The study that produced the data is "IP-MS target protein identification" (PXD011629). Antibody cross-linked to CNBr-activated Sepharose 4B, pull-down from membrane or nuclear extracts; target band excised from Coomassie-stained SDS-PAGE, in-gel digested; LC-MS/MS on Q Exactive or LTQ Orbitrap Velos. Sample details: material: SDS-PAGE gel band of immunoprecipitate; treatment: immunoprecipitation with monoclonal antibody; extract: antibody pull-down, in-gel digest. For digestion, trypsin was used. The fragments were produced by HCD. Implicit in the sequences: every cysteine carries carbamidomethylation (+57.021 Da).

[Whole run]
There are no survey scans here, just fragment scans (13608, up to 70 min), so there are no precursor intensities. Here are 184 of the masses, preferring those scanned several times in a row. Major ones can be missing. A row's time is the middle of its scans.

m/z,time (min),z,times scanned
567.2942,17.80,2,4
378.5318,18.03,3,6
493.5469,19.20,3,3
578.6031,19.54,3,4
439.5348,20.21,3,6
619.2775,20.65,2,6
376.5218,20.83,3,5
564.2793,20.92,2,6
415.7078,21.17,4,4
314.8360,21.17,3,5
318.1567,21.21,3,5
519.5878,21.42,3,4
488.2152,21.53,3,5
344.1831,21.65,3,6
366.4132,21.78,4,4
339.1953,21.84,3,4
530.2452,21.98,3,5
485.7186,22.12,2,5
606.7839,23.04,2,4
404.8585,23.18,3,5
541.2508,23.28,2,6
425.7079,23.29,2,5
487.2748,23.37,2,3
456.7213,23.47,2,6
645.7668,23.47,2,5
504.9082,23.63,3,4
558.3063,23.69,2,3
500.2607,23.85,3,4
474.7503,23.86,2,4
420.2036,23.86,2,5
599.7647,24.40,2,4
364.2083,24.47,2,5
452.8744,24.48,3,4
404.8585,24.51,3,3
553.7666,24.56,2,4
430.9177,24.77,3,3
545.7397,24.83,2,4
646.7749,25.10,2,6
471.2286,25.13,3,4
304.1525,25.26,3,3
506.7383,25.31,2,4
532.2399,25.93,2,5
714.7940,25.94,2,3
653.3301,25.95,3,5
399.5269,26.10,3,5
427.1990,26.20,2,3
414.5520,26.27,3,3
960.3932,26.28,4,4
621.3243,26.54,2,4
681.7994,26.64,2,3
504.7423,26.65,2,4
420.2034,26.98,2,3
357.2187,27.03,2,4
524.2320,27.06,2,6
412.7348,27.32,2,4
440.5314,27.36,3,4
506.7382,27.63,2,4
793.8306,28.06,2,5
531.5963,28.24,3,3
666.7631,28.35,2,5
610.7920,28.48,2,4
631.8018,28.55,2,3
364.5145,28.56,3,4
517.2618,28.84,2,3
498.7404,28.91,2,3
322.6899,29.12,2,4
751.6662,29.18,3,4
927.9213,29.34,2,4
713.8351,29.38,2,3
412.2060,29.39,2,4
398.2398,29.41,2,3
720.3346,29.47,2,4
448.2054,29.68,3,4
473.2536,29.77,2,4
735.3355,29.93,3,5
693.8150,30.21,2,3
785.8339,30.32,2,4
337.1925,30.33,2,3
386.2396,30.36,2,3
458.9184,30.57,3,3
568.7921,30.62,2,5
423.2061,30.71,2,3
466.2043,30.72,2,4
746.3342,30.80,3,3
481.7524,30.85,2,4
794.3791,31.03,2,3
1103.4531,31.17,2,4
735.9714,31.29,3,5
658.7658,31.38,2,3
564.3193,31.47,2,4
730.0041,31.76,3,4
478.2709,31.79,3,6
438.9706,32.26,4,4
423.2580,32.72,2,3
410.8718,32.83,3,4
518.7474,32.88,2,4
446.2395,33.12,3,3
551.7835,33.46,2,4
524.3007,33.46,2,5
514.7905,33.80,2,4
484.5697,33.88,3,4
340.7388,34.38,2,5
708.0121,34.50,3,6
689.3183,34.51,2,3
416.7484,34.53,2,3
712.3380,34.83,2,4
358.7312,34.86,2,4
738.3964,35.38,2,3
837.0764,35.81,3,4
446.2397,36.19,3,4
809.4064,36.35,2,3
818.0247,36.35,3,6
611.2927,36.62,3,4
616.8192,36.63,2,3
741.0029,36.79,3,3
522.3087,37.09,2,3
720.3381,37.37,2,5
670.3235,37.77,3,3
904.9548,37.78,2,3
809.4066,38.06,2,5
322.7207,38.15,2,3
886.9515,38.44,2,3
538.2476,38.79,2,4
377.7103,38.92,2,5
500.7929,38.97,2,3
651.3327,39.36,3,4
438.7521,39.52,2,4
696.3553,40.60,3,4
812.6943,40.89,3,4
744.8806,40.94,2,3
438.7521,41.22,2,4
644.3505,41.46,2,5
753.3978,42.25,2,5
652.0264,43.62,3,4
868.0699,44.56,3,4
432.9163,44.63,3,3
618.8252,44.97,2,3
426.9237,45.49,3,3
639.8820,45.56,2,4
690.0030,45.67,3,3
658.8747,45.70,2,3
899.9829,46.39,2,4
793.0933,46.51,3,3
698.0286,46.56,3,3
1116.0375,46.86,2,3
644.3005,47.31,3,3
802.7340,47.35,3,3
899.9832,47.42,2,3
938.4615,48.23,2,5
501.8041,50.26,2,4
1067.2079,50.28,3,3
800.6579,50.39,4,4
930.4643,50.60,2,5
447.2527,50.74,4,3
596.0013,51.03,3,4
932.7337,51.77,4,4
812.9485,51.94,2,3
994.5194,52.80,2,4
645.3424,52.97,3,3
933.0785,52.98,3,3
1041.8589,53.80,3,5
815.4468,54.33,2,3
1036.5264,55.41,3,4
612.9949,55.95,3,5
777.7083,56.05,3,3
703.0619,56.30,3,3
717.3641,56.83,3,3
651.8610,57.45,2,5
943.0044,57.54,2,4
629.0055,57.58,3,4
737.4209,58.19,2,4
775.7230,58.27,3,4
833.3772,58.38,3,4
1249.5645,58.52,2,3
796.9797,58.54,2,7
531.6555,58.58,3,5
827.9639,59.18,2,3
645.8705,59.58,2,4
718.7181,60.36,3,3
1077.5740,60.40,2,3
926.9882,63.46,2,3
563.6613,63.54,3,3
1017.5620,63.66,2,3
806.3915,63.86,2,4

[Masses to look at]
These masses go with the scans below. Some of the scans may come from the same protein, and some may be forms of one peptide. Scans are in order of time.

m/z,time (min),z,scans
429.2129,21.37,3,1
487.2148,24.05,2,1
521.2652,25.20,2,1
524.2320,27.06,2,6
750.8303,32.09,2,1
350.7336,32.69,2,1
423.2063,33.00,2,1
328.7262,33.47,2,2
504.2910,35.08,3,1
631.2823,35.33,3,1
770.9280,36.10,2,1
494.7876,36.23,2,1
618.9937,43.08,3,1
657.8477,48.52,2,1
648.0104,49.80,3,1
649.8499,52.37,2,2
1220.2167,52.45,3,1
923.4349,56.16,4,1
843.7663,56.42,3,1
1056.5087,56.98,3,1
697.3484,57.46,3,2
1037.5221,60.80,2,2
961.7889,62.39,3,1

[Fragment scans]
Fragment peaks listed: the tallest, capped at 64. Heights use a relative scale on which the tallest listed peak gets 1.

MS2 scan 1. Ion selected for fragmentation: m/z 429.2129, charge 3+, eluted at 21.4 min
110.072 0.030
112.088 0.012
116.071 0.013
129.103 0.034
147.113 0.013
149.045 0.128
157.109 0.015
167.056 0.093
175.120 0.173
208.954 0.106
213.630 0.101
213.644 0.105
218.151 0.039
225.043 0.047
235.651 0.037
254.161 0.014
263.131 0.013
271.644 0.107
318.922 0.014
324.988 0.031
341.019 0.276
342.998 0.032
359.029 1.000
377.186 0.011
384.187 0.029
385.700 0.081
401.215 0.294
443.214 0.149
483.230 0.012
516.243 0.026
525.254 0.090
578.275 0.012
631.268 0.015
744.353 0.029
Proposed sequence: RRNDLDDPER [99%]
From: Splicing factor 3B subunit 3 (SF3B3, Q15393, Homo sapiens)
Peak annotations: {"y1 +R": 175.120, "y3 +PE": 401.215, "y4 +D": 516.243, "y5 +D": 631.268, "y6 +L": 744.353, "b2^2 +RR": 157.109, "b4^2 +ND": 271.644, "b6^2 +LD": 385.700, "b7^2 +D": 443.214, "y3-NH3": 384.187, "b4-NH3": 525.254, "b4-NH3^2": 263.131, "b6-NH3^2": 377.186, "b8-NH3^2": 483.230, "imm R-NH3": 112.088}

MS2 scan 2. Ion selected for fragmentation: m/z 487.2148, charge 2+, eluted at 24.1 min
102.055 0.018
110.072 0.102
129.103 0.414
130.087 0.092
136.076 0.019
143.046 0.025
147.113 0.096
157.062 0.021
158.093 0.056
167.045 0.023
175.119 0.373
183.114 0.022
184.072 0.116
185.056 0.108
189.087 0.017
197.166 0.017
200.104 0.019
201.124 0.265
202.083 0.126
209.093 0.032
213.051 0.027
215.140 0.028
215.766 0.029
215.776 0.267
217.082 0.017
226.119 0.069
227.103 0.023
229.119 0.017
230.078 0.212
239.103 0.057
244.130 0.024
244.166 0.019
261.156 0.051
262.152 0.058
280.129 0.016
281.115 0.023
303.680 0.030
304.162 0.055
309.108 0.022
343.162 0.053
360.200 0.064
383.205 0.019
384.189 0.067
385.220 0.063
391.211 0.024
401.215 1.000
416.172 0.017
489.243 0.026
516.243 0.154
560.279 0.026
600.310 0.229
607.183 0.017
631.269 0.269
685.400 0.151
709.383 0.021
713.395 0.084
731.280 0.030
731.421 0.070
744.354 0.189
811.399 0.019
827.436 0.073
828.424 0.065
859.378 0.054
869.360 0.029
Against scan 1, the neutral mass is about 312.20 Da lighter. Shared peaks include that scan's y1, y3, y4, y5 and y6.
Proposed sequence: NDLDDPER [99%]
From: Splicing factor 3B subunit 3 (SF3B3, Q15393, Homo sapiens)
Peak annotations: {"y1 +R": 175.119, "y2 +E": 304.162, "y3 +P": 401.215, "y4 +D": 516.243, "y5 +D": 631.269, "y6 +L": 744.354, "y7 +D": 859.378, "b2 +ND": 230.078, "b3 +L": 343.162, "y1-NH3": 158.093, "y3-H2O": 383.205, "y3-NH3": 384.189, "b2-NH3": 213.051, "a2": 202.083, "DL-CO internal": 201.124, "PE-H2O internal": 209.093, "PE internal": 227.103, "DL internal": 229.119, "imm E": 102.055}

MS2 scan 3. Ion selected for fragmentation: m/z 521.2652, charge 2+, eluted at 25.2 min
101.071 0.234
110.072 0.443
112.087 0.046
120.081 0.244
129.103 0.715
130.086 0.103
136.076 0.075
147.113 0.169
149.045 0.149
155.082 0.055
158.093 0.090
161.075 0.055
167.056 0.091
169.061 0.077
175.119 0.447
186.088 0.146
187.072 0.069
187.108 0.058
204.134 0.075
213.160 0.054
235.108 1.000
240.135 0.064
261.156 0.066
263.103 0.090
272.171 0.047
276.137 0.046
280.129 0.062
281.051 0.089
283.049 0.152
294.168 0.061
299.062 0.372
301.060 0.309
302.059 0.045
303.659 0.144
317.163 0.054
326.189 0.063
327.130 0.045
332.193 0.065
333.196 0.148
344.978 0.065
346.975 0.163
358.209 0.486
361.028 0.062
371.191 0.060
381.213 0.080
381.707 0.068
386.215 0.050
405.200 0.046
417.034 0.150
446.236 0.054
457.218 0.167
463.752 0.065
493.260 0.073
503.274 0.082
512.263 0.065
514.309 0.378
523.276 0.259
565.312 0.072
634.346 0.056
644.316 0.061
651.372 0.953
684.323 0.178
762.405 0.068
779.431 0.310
Proposed sequence: DFQHRPGGK [99%]
From: Splicing factor 3A subunit 2 (SF3A2, Q15428, Homo sapiens)
Peak annotations: {"y1 +K": 147.113, "y2 +G": 204.134, "y3 +G": 261.156, "y4 +P": 358.209, "y5 +R": 514.309, "y6 +H": 651.372, "y6^2": 326.189, "y7 +Q": 779.431, "y8^2 +F": 463.752, "b2 +DF": 263.103, "b5 +QHR": 684.323, "y1-H2O": 129.103, "y1-NH3": 130.086, "y2-NH3": 187.108, "y6-NH3": 634.346, "y7-NH3": 762.405, "y7-NH3^2": 381.707, "a2": 235.108, "precursor-H2O^2": 512.263, "PG internal": 155.082, "FQ internal": 276.137, "HR internal": 294.168, "imm Q": 101.071, "imm H": 110.072, "imm R-NH3": 112.087, "imm F": 120.081}

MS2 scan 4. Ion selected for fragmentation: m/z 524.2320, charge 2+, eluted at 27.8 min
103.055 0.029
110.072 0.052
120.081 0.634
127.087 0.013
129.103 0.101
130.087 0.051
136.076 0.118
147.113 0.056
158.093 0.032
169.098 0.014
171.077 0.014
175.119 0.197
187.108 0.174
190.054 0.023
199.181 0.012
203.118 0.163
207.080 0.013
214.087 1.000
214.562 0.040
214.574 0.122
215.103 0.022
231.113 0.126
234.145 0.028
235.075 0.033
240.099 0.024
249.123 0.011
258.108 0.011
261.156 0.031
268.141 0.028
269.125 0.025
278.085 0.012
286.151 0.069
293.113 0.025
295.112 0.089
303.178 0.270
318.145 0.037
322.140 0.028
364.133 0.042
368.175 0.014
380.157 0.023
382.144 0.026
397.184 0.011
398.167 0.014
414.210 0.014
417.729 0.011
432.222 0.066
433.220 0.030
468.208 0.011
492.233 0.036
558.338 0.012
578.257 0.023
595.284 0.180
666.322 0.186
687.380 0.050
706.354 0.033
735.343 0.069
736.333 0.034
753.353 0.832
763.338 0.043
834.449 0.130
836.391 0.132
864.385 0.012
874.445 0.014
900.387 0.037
Proposed sequence: FM[+15.9949]SAYEQR [99%]
From: Splicing factor 3A subunit 2 (SF3A2, Q15428, Homo sapiens)
Peak annotations: {"y1 +R": 175.119, "y2 +Q": 303.178, "y3 +E": 432.222, "y4 +Y": 595.284, "y5 +A": 666.322, "y6 +S": 753.353, "y7 +M[+15.9949]": 900.387, "b2 +FM[+15.9949]": 295.112, "b3 +S": 382.144, "y1-NH3": 158.093, "y2-NH3": 286.151, "y3-H2O": 414.210, "y4-NH3": 578.257, "y6-H2O": 735.343, "y6-NH3": 736.333, "y6-H2O^2": 368.175, "y7-CH4SO": 836.391, "b2-CH4SO": 231.113, "b3-CH4SO": 318.145, "b3-H2O": 364.133, "precursor-CH4SO^2": 492.233, "M[+15.9949]S-CO internal": 207.080, "M[+15.9949]S internal": 235.075, "EQ-H2O internal": 240.099, "EQ internal": 258.108, "YE internal": 293.113, "SAY internal": 322.140, "imm F": 120.081, "imm Y": 136.076}

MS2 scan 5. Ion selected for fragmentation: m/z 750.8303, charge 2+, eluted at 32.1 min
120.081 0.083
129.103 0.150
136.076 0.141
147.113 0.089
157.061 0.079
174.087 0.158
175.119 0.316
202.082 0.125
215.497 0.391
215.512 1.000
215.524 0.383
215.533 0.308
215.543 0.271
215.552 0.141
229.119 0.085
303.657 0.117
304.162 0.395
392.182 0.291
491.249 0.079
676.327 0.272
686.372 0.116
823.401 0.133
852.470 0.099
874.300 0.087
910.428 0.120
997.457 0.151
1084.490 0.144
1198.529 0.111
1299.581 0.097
Proposed sequence: NSTNSSSFGLSDER [99%]
From: Mitochondrial fission regulator 2 (MTFR2, Q6P444, Homo sapiens)
Peak annotations: {"y1 +R": 175.119, "y2 +E": 304.162, "y6": 676.327, "y7 +F": 823.401, "y8 +S": 910.428, "y9 +S": 997.457, "y10 +S": 1084.490, "y11 +N": 1198.529, "y12 +T": 1299.581, "b2 +NS": 202.082, "a2": 174.087, "imm F": 120.081}

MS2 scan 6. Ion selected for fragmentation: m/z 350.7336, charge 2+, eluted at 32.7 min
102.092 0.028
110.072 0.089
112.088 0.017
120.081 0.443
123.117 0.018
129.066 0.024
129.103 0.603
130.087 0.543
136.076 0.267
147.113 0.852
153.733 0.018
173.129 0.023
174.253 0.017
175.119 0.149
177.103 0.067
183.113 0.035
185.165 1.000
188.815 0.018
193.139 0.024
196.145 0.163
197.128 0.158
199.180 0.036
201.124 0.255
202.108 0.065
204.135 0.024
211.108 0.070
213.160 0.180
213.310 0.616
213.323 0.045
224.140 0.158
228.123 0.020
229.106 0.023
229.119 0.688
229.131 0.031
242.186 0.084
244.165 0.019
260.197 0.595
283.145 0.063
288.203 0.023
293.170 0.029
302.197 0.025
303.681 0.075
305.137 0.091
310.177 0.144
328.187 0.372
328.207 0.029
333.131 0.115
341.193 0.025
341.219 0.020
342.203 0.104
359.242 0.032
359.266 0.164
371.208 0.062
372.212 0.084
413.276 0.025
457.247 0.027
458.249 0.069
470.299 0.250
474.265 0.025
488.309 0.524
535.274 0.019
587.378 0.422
Proposed sequence: unknown

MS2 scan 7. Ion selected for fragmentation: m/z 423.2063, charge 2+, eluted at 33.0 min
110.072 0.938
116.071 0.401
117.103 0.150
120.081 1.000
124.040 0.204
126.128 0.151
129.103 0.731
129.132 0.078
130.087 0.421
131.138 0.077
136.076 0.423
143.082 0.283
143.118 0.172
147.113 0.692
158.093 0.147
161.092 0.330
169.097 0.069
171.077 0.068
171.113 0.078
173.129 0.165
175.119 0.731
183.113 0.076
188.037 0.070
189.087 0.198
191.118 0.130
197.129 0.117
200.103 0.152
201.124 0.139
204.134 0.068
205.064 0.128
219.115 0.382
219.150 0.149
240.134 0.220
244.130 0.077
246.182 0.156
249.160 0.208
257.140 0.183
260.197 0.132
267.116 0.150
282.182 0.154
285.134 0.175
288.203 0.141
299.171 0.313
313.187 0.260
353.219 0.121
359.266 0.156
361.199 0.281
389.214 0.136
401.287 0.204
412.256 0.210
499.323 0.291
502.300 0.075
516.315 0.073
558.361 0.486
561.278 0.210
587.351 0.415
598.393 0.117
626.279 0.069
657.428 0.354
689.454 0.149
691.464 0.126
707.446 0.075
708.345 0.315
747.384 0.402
Proposed sequence: none found

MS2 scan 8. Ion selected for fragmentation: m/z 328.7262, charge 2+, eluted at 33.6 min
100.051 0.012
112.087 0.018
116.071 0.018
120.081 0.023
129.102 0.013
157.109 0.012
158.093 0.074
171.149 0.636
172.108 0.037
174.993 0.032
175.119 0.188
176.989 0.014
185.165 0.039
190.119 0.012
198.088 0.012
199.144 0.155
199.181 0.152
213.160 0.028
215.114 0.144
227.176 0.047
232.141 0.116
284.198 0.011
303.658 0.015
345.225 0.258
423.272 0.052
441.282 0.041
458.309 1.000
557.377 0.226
Proposed sequence: none found

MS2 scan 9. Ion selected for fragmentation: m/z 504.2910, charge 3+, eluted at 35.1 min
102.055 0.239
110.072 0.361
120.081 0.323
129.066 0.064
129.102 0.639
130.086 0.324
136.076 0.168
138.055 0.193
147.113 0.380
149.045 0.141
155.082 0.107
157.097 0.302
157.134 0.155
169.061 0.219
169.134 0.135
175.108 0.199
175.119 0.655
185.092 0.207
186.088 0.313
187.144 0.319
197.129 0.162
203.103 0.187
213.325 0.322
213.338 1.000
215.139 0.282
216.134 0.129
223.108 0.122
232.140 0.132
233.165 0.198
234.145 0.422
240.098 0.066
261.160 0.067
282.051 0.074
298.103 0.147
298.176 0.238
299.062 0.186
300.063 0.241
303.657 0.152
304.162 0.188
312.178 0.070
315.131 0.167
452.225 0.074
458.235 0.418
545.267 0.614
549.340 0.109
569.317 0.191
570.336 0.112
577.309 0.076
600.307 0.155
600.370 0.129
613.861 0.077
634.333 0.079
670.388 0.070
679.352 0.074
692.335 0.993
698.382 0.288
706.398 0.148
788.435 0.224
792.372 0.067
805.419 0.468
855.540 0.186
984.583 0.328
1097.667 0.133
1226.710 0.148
Proposed sequence: VGQEIEVRPGIVSK [85%]; or VGQELEVRPGIVSK [10%]
From: Eukaryotic translation initiation factor 2 subunit 3 (EIF2S3, P41091, Homo sapiens)
Peak annotations for the first candidate: {"y1 +K": 147.113, "y2 +S": 234.145, "y6": 600.370, "y8 +VR": 855.540, "y9 +E": 984.583, "y10 +I": 1097.667, "y10^2": 549.340, "y11 +E": 1226.710, "y11^2": 613.861, "y13^2 +GQ": 706.398, "b2 +VG": 157.097, "y1-NH3": 130.086, "y2-H2O": 216.134, "y4-NH3^2": 215.139, "a2": 129.102, "GQE internal": 315.131, "imm E": 102.055}

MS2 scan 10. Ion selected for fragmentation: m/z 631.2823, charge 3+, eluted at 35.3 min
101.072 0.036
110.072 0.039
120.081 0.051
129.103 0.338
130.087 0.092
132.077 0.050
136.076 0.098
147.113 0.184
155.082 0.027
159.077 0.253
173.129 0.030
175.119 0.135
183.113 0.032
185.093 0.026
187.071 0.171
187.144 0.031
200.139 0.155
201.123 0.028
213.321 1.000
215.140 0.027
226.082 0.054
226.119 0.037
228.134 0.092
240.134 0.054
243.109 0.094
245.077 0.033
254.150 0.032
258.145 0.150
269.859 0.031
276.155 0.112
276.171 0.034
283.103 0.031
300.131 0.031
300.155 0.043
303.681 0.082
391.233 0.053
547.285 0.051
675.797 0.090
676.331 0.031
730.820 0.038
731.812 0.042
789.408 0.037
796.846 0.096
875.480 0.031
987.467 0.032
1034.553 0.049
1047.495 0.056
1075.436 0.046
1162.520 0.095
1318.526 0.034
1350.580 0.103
Proposed sequence: DAINQGMDEELERDEK [99%]
From: Pyruvate dehydrogenase E1 component subunit beta, mitochondrial (PDHB, P11177, Homo sapiens)
Peak annotations: {"y1 +K": 147.113, "y2 +E": 276.155, "y4 +RD": 547.285, "y5 +E": 676.331, "y6 +L": 789.408, "y8 +EE": 1047.495, "y9 +D": 1162.520, "y11 +GM": 1350.580, "y11^2": 675.797, "y13^2 +NQ": 796.846, "b2 +DA": 187.071, "b3 +I": 300.155, "y1-H2O": 129.103, "y1-NH3": 130.087, "y2-H2O": 258.145, "y12-H2O^2": 730.820, "a2": 159.077, "NQG internal": 300.131, "imm Q": 101.072}

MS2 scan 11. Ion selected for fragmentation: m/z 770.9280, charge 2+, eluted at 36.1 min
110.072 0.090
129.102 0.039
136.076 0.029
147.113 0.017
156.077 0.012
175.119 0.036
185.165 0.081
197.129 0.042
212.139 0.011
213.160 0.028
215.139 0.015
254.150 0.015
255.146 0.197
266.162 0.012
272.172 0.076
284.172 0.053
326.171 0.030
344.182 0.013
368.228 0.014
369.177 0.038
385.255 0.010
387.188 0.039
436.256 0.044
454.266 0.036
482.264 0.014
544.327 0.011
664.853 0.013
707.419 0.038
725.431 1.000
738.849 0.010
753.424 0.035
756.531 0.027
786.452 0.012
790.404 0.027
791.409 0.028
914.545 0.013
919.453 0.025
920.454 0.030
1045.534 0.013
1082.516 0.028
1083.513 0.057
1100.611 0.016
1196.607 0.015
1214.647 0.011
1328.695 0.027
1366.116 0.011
Proposed sequence: LVNNGEKLEFLHK [99%]
From: Splicing factor 3B subunit 3 (SF3B3, Q15393, Homo sapiens)
Peak annotations: {"y1 +K": 147.113, "y2 +H": 284.172, "y4 +FL": 544.327, "y6 +LE": 786.452, "y7 +K": 914.545, "y9 +GE": 1100.611, "y10 +N": 1214.647, "y11 +N": 1328.695, "y11^2": 664.853, "b2 +LV": 213.160, "y1-H2O": 129.102, "y2-H2O": 266.162, "a2": 185.165, "imm H": 110.072}

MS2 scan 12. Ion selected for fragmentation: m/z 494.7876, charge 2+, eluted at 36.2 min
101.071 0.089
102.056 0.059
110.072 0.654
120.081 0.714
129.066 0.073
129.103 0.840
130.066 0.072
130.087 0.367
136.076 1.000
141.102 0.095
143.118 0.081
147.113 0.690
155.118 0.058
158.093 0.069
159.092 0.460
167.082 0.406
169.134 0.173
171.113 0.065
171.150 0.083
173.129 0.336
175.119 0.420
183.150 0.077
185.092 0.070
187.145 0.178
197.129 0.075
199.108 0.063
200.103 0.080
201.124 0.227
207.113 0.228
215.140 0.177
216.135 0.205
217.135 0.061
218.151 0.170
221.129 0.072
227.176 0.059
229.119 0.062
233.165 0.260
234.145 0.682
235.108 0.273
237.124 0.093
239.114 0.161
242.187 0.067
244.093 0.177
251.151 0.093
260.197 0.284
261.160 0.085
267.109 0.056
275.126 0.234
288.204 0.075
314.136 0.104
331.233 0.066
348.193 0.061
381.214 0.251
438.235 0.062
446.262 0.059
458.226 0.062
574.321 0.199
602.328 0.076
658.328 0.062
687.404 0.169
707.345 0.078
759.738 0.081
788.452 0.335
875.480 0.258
Proposed sequence: LSTLQDIAK [99%]
From: Nesprin-3 (SYNE3, Q6ZMZ3, Homo sapiens)
Peak annotations: {"y1 +K": 147.113, "y2 +A": 218.151, "y3 +I": 331.233, "y4 +D": 446.262, "y5 +Q": 574.321, "y6 +L": 687.404, "y7 +T": 788.452, "y8 +S": 875.480, "b2 +LS": 201.124, "y1-H2O": 129.103, "y1-NH3": 130.087, "a2": 173.129, "TLQD internal": 458.226, "imm Q": 101.071}

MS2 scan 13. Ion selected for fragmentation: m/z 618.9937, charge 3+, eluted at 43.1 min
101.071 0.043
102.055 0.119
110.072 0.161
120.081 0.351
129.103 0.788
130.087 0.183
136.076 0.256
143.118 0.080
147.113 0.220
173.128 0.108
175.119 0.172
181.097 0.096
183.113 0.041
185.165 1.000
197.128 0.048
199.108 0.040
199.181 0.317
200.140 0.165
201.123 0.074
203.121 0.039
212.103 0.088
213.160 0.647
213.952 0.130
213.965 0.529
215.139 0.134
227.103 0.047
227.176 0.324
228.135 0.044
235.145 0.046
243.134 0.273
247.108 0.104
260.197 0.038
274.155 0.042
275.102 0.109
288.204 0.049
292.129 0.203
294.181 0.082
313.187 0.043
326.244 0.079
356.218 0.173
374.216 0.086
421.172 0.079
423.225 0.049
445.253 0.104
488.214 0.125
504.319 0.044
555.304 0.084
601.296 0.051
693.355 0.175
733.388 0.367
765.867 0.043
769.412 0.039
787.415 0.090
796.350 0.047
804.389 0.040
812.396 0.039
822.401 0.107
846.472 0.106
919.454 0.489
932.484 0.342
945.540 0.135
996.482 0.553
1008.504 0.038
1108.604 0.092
Proposed sequence: IVILEYQPSKNM[+15.9949]FEK [90%]
From: Splicing factor 3B subunit 3 (SF3B3, Q15393, Homo sapiens)
Peak annotations: {"y1 +K": 147.113, "y3 +FE": 423.225, "y6 +KNM[+15.9949]": 812.396, "y8 +PS": 996.482, "b2 +IV": 213.160, "b3 +I": 326.244, "y1-H2O": 129.103, "y1-NH3": 130.087, "y8-CH4SO": 932.484, "a2": 185.165, "PSK internal": 313.187, "ILE internal": 356.218, "EYQ internal": 421.172, "imm Q": 101.071, "imm E": 102.055, "imm F": 120.081, "imm Y": 136.076}
Likely also present: LKTEDSLM[+15.9949]PEEEFLR, 3+, precursor 618.30. Ions: y1 175.119, y2 288.204, y5 693.355, b7 787.415, y6 822.401, y7 919.454

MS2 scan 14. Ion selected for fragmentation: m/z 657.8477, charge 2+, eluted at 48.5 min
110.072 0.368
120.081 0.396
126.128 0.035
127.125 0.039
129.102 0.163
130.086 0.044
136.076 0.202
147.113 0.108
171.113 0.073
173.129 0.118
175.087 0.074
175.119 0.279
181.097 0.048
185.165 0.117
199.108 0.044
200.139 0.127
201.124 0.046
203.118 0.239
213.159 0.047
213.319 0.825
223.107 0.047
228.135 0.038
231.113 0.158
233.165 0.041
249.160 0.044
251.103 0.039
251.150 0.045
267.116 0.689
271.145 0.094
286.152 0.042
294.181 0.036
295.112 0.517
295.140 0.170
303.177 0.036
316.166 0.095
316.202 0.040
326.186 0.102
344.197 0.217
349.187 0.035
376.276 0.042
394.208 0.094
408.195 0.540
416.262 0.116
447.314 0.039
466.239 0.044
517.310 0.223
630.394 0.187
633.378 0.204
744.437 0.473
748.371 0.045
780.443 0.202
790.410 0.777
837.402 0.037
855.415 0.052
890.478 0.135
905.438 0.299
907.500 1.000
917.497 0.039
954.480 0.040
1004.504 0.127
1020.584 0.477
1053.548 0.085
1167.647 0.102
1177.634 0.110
Proposed sequence: M[+15.9949]FLYNITLQR [50%]; or M[+15.9949]FLYNLTLQR [50%]
From: Splicing factor 3B subunit 3 (SF3B3, Q15393, Homo sapiens)
Peak annotations for the first candidate: {"y1 +R": 175.119, "y2 +Q": 303.177, "y3 +L": 416.262, "y4 +T": 517.310, "y5 +I": 630.394, "y6 +N": 744.437, "y7 +Y": 907.500, "y8 +L": 1020.584, "y9 +F": 1167.647, "b2 +M[+15.9949]F": 295.112, "b3 +L": 408.195, "y2-NH3": 286.152, "y7-NH3": 890.478, "b2-CH4SO": 231.113, "b3-CH4SO": 344.197, "a2": 267.116, "NI-CO internal": 200.139, "NI internal": 228.135, "imm F": 120.081, "imm Y": 136.076}

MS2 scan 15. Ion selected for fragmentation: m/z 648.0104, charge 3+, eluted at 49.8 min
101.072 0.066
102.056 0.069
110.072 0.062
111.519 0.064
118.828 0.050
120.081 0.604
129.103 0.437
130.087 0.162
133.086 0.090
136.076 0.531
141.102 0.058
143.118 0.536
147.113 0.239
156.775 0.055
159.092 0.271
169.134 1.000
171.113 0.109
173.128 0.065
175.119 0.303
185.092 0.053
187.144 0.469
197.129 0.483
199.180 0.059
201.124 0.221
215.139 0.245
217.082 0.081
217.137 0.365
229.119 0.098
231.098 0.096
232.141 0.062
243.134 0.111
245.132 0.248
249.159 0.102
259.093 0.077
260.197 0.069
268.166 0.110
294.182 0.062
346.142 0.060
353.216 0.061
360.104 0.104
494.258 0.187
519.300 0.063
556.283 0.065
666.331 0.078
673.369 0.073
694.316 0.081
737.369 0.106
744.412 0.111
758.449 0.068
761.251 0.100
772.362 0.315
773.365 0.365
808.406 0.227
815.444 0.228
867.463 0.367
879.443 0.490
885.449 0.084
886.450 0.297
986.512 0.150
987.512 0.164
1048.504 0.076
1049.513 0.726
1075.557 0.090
Proposed sequence: LKYFDTVPVAAAM[+15.9949]CVLK [99%]
From: Splicing factor 3B subunit 3 (SF3B3, Q15393, Homo sapiens)
Peak annotations: {"y1 +K": 147.113, "y2 +L": 260.197, "y4 +CV": 519.300, "y5 +M[+15.9949]": 666.331, "y6 +A": 737.369, "y7 +A": 808.406, "y8 +A": 879.443, "y10 +PV": 1075.557, "b7": 867.463, "y1-H2O": 129.103, "y1-NH3": 130.087, "y6-CH4SO": 673.369, "y7-CH4SO": 744.412, "y8-CH4SO": 815.444, "PVA internal": 268.166, "imm F": 120.081, "imm Y": 136.076}

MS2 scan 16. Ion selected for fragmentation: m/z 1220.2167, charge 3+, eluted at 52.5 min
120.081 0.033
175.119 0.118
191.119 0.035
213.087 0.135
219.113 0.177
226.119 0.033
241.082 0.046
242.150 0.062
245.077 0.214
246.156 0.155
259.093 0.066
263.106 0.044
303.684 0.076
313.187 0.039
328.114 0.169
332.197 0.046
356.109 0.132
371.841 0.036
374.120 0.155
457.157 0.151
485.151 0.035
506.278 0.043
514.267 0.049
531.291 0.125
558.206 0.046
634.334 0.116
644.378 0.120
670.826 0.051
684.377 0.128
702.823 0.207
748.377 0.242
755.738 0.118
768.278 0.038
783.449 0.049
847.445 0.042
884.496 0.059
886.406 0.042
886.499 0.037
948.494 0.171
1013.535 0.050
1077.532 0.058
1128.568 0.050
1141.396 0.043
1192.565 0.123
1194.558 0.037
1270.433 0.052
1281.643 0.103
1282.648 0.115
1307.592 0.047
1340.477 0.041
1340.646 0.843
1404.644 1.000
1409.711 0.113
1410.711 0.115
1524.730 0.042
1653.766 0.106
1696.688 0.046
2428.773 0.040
Proposed sequence: AFLQAILEHEEQDEEEDEVPDDETVNQM[+15.9949]IAR [99%]
From: Isoform 2 of SWI/SNF-related matrix-associated actin-dependent regulator of chromatin subfamily A member 4 (SMARCA4, P51532-2, Homo sapiens) (or a close relative)
Peak annotations: {"y1 +R": 175.119, "y2 +A": 246.156, "y4 +M[+15.9949]I": 506.278, "y5 +Q": 634.334, "y6 +N": 748.377, "y7 +V": 847.445, "y8 +T": 948.494, "y9 +E": 1077.532, "y10 +D": 1192.565, "y11 +D": 1307.592, "y12 +P": 1404.644, "y12^2": 702.823, "b2 +AF": 219.113, "b3 +L": 332.197, "b5 +QA": 531.291, "b6 +I": 644.378, "b8 +LE": 886.499, "b11 +HEE": 1281.643, "b12 +Q": 1409.711, "b13 +D": 1524.730, "b14 +E": 1653.766, "y6-CH4SO": 684.377, "y7-CH4SO": 783.449, "y8-CH4SO": 884.496, "y9-CH4SO": 1013.535, "y10-CH4SO": 1128.568, "y12-CH4SO": 1340.646, "y12-CH4SO^2": 670.826, "b5-NH3": 514.267, "a2": 191.119, "PD internal": 213.087, "EE-H2O internal": 241.082, "LQ internal": 242.150, "DE internal": 245.077, "EE internal": 259.093, "LQA internal": 313.187, "PDD internal": 328.114, "DEE-H2O internal": 356.109, "DEE internal": 374.120, "PDDE internal": 457.157, "PDDET internal": 558.206, "imm F": 120.081, "b11 13C": 1282.648, "b12 13C": 1410.711}

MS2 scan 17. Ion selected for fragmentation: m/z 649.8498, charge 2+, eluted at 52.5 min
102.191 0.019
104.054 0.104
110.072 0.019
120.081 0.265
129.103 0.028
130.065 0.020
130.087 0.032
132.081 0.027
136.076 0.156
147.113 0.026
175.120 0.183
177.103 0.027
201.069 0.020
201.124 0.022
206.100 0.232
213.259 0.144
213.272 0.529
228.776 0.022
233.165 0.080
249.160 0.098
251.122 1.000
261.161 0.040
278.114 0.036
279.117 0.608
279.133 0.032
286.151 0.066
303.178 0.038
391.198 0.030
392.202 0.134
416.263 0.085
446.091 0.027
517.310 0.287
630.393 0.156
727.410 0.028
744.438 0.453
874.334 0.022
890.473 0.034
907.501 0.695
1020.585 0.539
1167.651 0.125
Proposed sequence: MFLYNITLQR [50%]; or MFLYNLTLQR [50%]
From: Splicing factor 3B subunit 3 (SF3B3, Q15393, Homo sapiens)
Peak annotations for the first candidate: {"y1 +R": 175.120, "y2 +Q": 303.178, "y3 +L": 416.263, "y4 +T": 517.310, "y5 +I": 630.393, "y6 +N": 744.438, "y7 +Y": 907.501, "y8 +L": 1020.585, "y9 +F": 1167.651, "b2 +MF": 279.117, "b3 +L": 392.202, "y2-NH3": 286.151, "y6-NH3": 727.410, "y7-NH3": 890.473, "a2": 251.122, "FL-CO internal": 233.165, "FL internal": 261.161, "YN internal": 278.114, "LYN internal": 391.198, "imm M": 104.054, "imm F": 120.081, "imm Y": 136.076}

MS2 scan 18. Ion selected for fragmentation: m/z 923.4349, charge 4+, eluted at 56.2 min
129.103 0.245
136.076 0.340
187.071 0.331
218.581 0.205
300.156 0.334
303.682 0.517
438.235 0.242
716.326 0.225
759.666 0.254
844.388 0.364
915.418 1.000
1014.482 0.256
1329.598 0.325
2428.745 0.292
Proposed sequence: DAINQGM[+15.9949]DEELERDEKVFLLGEEVAQYDGAYK [90%]
From: Pyruvate dehydrogenase E1 component subunit beta, mitochondrial (PDHB, P11177, Homo sapiens)
Peak annotations: {"y4": 438.235, "y6 +YD": 716.326, "y7 +Q": 844.388, "y8 +A": 915.418, "y9 +V": 1014.482, "y12 +GEE": 1329.598, "b2 +DA": 187.071, "b3 +I": 300.156, "y1-H2O": 129.103, "imm Y": 136.076}

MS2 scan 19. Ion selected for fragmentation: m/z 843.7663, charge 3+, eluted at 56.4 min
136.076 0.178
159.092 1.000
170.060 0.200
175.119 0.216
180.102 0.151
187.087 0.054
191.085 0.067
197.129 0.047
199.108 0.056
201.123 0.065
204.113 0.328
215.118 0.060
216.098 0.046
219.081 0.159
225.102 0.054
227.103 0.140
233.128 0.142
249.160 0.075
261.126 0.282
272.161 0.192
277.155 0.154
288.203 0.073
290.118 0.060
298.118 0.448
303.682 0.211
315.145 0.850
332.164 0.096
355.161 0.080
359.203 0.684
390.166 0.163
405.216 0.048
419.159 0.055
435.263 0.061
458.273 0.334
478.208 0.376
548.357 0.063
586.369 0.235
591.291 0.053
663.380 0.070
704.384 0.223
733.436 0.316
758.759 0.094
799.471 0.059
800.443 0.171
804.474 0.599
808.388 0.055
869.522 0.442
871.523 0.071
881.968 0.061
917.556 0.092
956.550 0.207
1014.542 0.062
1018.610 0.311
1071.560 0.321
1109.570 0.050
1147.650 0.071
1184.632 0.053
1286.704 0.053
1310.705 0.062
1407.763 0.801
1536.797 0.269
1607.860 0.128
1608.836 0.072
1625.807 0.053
Proposed sequence: WQYLLM[+15.9949]AAEPYETIAFKVPSR [99%]
From: Splicing factor 3A subunit 2 (SF3A2, Q15428, Homo sapiens)
Peak annotations: {"y1 +R": 175.119, "y3 +PS": 359.203, "y3^2": 180.102, "y4 +V": 458.273, "y5 +K": 586.369, "y6 +F": 733.436, "y7 +A": 804.474, "y8 +I": 917.556, "y9 +T": 1018.610, "y10 +E": 1147.650, "y11 +Y": 1310.705, "y12 +P": 1407.763, "y13 +E": 1536.797, "y14 +A": 1607.860, "b2 +WQ": 315.145, "b3 +Y": 478.208, "b4 +L": 591.291, "b5 +L": 704.384, "b2-NH3": 298.118, "M[+15.9949]A-CO internal": 191.085, "VP internal": 197.129, "EP-CO internal": 199.108, "M[+15.9949]A internal": 219.081, "EP internal": 227.103, "YL-CO internal": 249.160, "LM[+15.9949] internal": 261.126, "YL internal": 277.155, "M[+15.9949]AA internal": 290.118, "LM[+15.9949]A internal": 332.164, "EPY internal": 390.166, "QYL internal": 405.216, "M[+15.9949]AAE internal": 419.159, "imm Y": 136.076, "imm W": 159.092}

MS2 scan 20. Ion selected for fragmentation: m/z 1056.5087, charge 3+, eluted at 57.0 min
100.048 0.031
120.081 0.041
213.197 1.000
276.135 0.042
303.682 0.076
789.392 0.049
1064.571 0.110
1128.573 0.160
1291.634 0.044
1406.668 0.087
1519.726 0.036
Proposed sequence: QRDSEMGQQSLLFQIDYPEIAEGIM[+15.9949]PR [60%]; or other [40%]
From: Splicing factor 3A subunit 2 (SF3A2, Q15428, Homo sapiens), if the peptide is right
Peak annotations: {"y7": 789.392, "y10 +PEI": 1128.573, "y11 +Y": 1291.634, "y12 +D": 1406.668, "y10-CH4SO": 1064.571, "imm F": 120.081}

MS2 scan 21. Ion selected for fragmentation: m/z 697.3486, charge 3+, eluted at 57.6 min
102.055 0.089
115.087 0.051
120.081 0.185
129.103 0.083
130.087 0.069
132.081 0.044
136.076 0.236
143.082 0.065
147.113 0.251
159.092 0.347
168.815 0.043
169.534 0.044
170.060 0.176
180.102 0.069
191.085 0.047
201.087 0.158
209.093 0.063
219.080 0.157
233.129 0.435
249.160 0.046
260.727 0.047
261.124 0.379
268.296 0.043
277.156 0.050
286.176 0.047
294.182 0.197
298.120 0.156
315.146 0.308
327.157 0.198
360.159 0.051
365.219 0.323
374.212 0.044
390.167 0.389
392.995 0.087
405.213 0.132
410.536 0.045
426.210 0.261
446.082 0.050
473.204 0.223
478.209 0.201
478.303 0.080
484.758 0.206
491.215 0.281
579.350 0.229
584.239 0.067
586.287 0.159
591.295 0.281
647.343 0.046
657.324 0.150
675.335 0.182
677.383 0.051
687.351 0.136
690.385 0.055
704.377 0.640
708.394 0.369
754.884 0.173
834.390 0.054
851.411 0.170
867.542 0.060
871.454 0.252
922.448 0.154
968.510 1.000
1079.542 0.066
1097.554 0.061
Compared with scan 19, the neutral mass is about 439.25 Da lighter. Recurring here: scan 19's b2, b3, b4 and b5. Shifted by that mass: that scan's y5 to 147.113 (y1 here), y6 to 294.182 (y2 here), y7 to 365.219 (y3 here), y8 to 478.303 (y4 here), y9 to 579.350 (y5 here).
Proposed sequence: WQYLLM[+15.9949]AAEPYETIAFK [99%]
From: Splicing factor 3A subunit 2 (SF3A2, Q15428, Homo sapiens)
Peak annotations: {"y1 +K": 147.113, "y2 +F": 294.182, "y3 +A": 365.219, "y4 +I": 478.303, "y5 +T": 579.350, "y6 +E": 708.394, "y7 +Y": 871.454, "y8 +P": 968.510, "y8^2": 484.758, "y9 +E": 1097.554, "b2 +WQ": 315.146, "b3 +Y": 478.209, "b4 +L": 591.295, "b5 +L": 704.377, "b6 +M[+15.9949]": 851.411, "b7 +A": 922.448, "y1-H2O": 129.103, "y1-NH3": 130.087, "y2-NH3": 277.156, "y6-H2O": 690.385, "y9-H2O": 1079.542, "b2-NH3": 298.120, "b5-NH3": 687.351, "b6-NH3": 834.390, "AA-CO internal": 115.087, "AA internal": 143.082, "M[+15.9949]A-CO internal": 191.085, "AE internal": 201.087, "M[+15.9949]A internal": 219.080, "PY-CO internal": 233.129, "PY internal": 261.124, "TIA internal": 286.176, "LLM[+15.9949] internal": 374.212, "EPY internal": 390.167, "QYL internal": 405.213, "PYET internal": 491.215, "PYETIA internal": 675.335, "imm E": 102.055, "imm F": 120.081, "imm Y": 136.076, "imm W": 159.092}

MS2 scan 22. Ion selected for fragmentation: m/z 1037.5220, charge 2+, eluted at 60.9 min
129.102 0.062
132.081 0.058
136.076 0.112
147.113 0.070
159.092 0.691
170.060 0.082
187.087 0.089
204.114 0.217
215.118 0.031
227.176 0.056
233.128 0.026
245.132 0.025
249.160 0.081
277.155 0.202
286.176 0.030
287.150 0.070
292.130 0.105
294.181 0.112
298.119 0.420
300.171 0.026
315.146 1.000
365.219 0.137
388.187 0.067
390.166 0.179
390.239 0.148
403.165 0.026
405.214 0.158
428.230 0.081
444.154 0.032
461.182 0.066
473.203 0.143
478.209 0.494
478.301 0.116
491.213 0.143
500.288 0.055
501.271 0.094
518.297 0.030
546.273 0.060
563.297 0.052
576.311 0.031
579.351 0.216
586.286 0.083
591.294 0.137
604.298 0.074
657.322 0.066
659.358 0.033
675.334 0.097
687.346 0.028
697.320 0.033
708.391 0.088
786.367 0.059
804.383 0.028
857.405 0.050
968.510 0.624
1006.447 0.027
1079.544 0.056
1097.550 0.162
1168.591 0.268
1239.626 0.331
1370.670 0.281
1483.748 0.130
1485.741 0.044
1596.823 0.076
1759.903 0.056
Relative to scan 21, the neutral mass is about 15.99 Da lighter. The peaks in common include that scan's y1, y2, y3, y4, y5, y6, y8 and y9.
Proposed sequence: WQYLLMAAEPYETIAFK [99%]
From: Splicing factor 3A subunit 2 (SF3A2, Q15428, Homo sapiens)
Peak annotations: {"y1 +K": 147.113, "y2 +F": 294.181, "y3 +A": 365.219, "y4 +I": 478.301, "y5 +T": 579.351, "y6 +E": 708.391, "y8 +PY": 968.510, "y9 +E": 1097.550, "y10 +A": 1168.591, "y11 +A": 1239.626, "y12 +M": 1370.670, "y13 +L": 1483.748, "y14 +L": 1596.823, "y15 +Y": 1759.903, "b2 +WQ": 315.146, "b3 +Y": 478.209, "b4 +L": 591.294, "y1-H2O": 129.102, "y2-NH3": 277.155, "y9-H2O": 1079.544, "b2-NH3": 298.119, "b3-NH3": 461.182, "b5-NH3": 687.346, "a2": 287.150, "a4": 563.297, "LL internal": 227.176, "LM internal": 245.132, "TIA internal": 286.176, "QY internal": 292.130, "EPY internal": 390.166, "YLL internal": 390.239, "MAAE internal": 403.165, "QYL internal": 405.214, "PYET internal": 491.213, "QYLL internal": 518.297, "PYETI internal": 604.298, "PYETIA internal": 675.334, "imm Y": 136.076, "imm W": 159.092}

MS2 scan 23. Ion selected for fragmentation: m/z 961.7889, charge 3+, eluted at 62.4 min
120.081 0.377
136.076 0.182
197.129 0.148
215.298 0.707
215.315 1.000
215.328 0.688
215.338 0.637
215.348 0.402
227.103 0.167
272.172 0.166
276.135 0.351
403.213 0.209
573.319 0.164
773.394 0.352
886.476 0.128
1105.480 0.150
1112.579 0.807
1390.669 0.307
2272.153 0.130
Proposed sequence: DSEM[+15.9949]GQQSLLFQIDYPEIAEGIMPR [90%]
From: Splicing factor 3A subunit 2 (SF3A2, Q15428, Homo sapiens)
Peak annotations: {"y2 +PR": 272.172, "y3 +M": 403.213, "y5 +GI": 573.319, "y7 +AE": 773.394, "y8 +I": 886.476, "y10 +PE": 1112.579, "y12 +DY": 1390.669, "b10": 1105.480, "PE internal": 227.103, "FQ internal": 276.135, "imm F": 120.081, "imm Y": 136.076}

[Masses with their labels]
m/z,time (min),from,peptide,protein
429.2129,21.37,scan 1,RRNDLDDPER,SF3B3
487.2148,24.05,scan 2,NDLDDPER,SF3B3
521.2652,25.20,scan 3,DFQHRPGGK,SF3A2
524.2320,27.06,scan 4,FM[+15.9949]SAYEQR,SF3A2
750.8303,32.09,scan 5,NSTNSSSFGLSDER,MTFR2
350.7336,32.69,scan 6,no label,-
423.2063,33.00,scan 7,no label,-
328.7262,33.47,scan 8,no label,-
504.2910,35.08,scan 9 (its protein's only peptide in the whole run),VGQEIEVRPGIVSK,EIF2S3 (rests on one peptide)
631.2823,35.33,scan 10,DAINQGMDEELERDEK,PDHB
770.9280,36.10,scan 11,LVNNGEKLEFLHK,SF3B3
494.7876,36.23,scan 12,LSTLQDIAK,SYNE3
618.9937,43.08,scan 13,IVILEYQPSKNM[+15.9949]FEK,SF3B3
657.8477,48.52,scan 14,M[+15.9949]FLYNITLQR (I or L uncertain),SF3B3
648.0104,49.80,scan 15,LKYFDTVPVAAAM[+15.9949]CVLK,SF3B3
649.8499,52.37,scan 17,MFLYNITLQR (I or L uncertain),SF3B3
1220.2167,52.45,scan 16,AFLQAILEHEEQDEEEDEVPDDETVNQM[+15.9949]IAR,SMARCA4 (or a close relative)
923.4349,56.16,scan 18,DAINQGM[+15.9949]DEELERDEKVFLLGEEVAQYDGAYK,PDHB
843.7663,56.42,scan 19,WQYLLM[+15.9949]AAEPYETIAFKVPSR,SF3A2
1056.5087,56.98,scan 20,QRDSEMGQQSLLFQIDYPEIAEGIM[+15.9949]PR (uncertain),"SF3A2, if the peptide is right"
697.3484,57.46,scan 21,WQYLLM[+15.9949]AAEPYETIAFK,SF3A2
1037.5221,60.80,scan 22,WQYLLMAAEPYETIAFK,SF3A2
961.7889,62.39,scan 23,DSEM[+15.9949]GQQSLLFQIDYPEIAEGIMPR,SF3A2

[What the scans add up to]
- Scans 1, 2, 11, 13, 14, 15 and 17: 6 peptides of Splicing factor 3B subunit 3 (SF3B3, Q15393, Homo sapiens). These scans cover residues 1-10, 87-101, 274-283, 327-343 and 930-942 of its 1217 residues.
- Scans 3, 4, 19, 21, 22 and 23: 5 peptides of Splicing factor 3A subunit 2 (SF3A2, Q15428, Homo sapiens). These scans cover residues 2-10, 124-148, 151-158 and 166-186 of its 464 residues. Scan 20 may belong here too.
- Scans 10 and 18: 2 peptides of Pyruvate dehydrogenase E1 component subunit beta, mitochondrial (PDHB, P11177, Homo sapiens). These scans cover residues 37-68 of its 359 residues.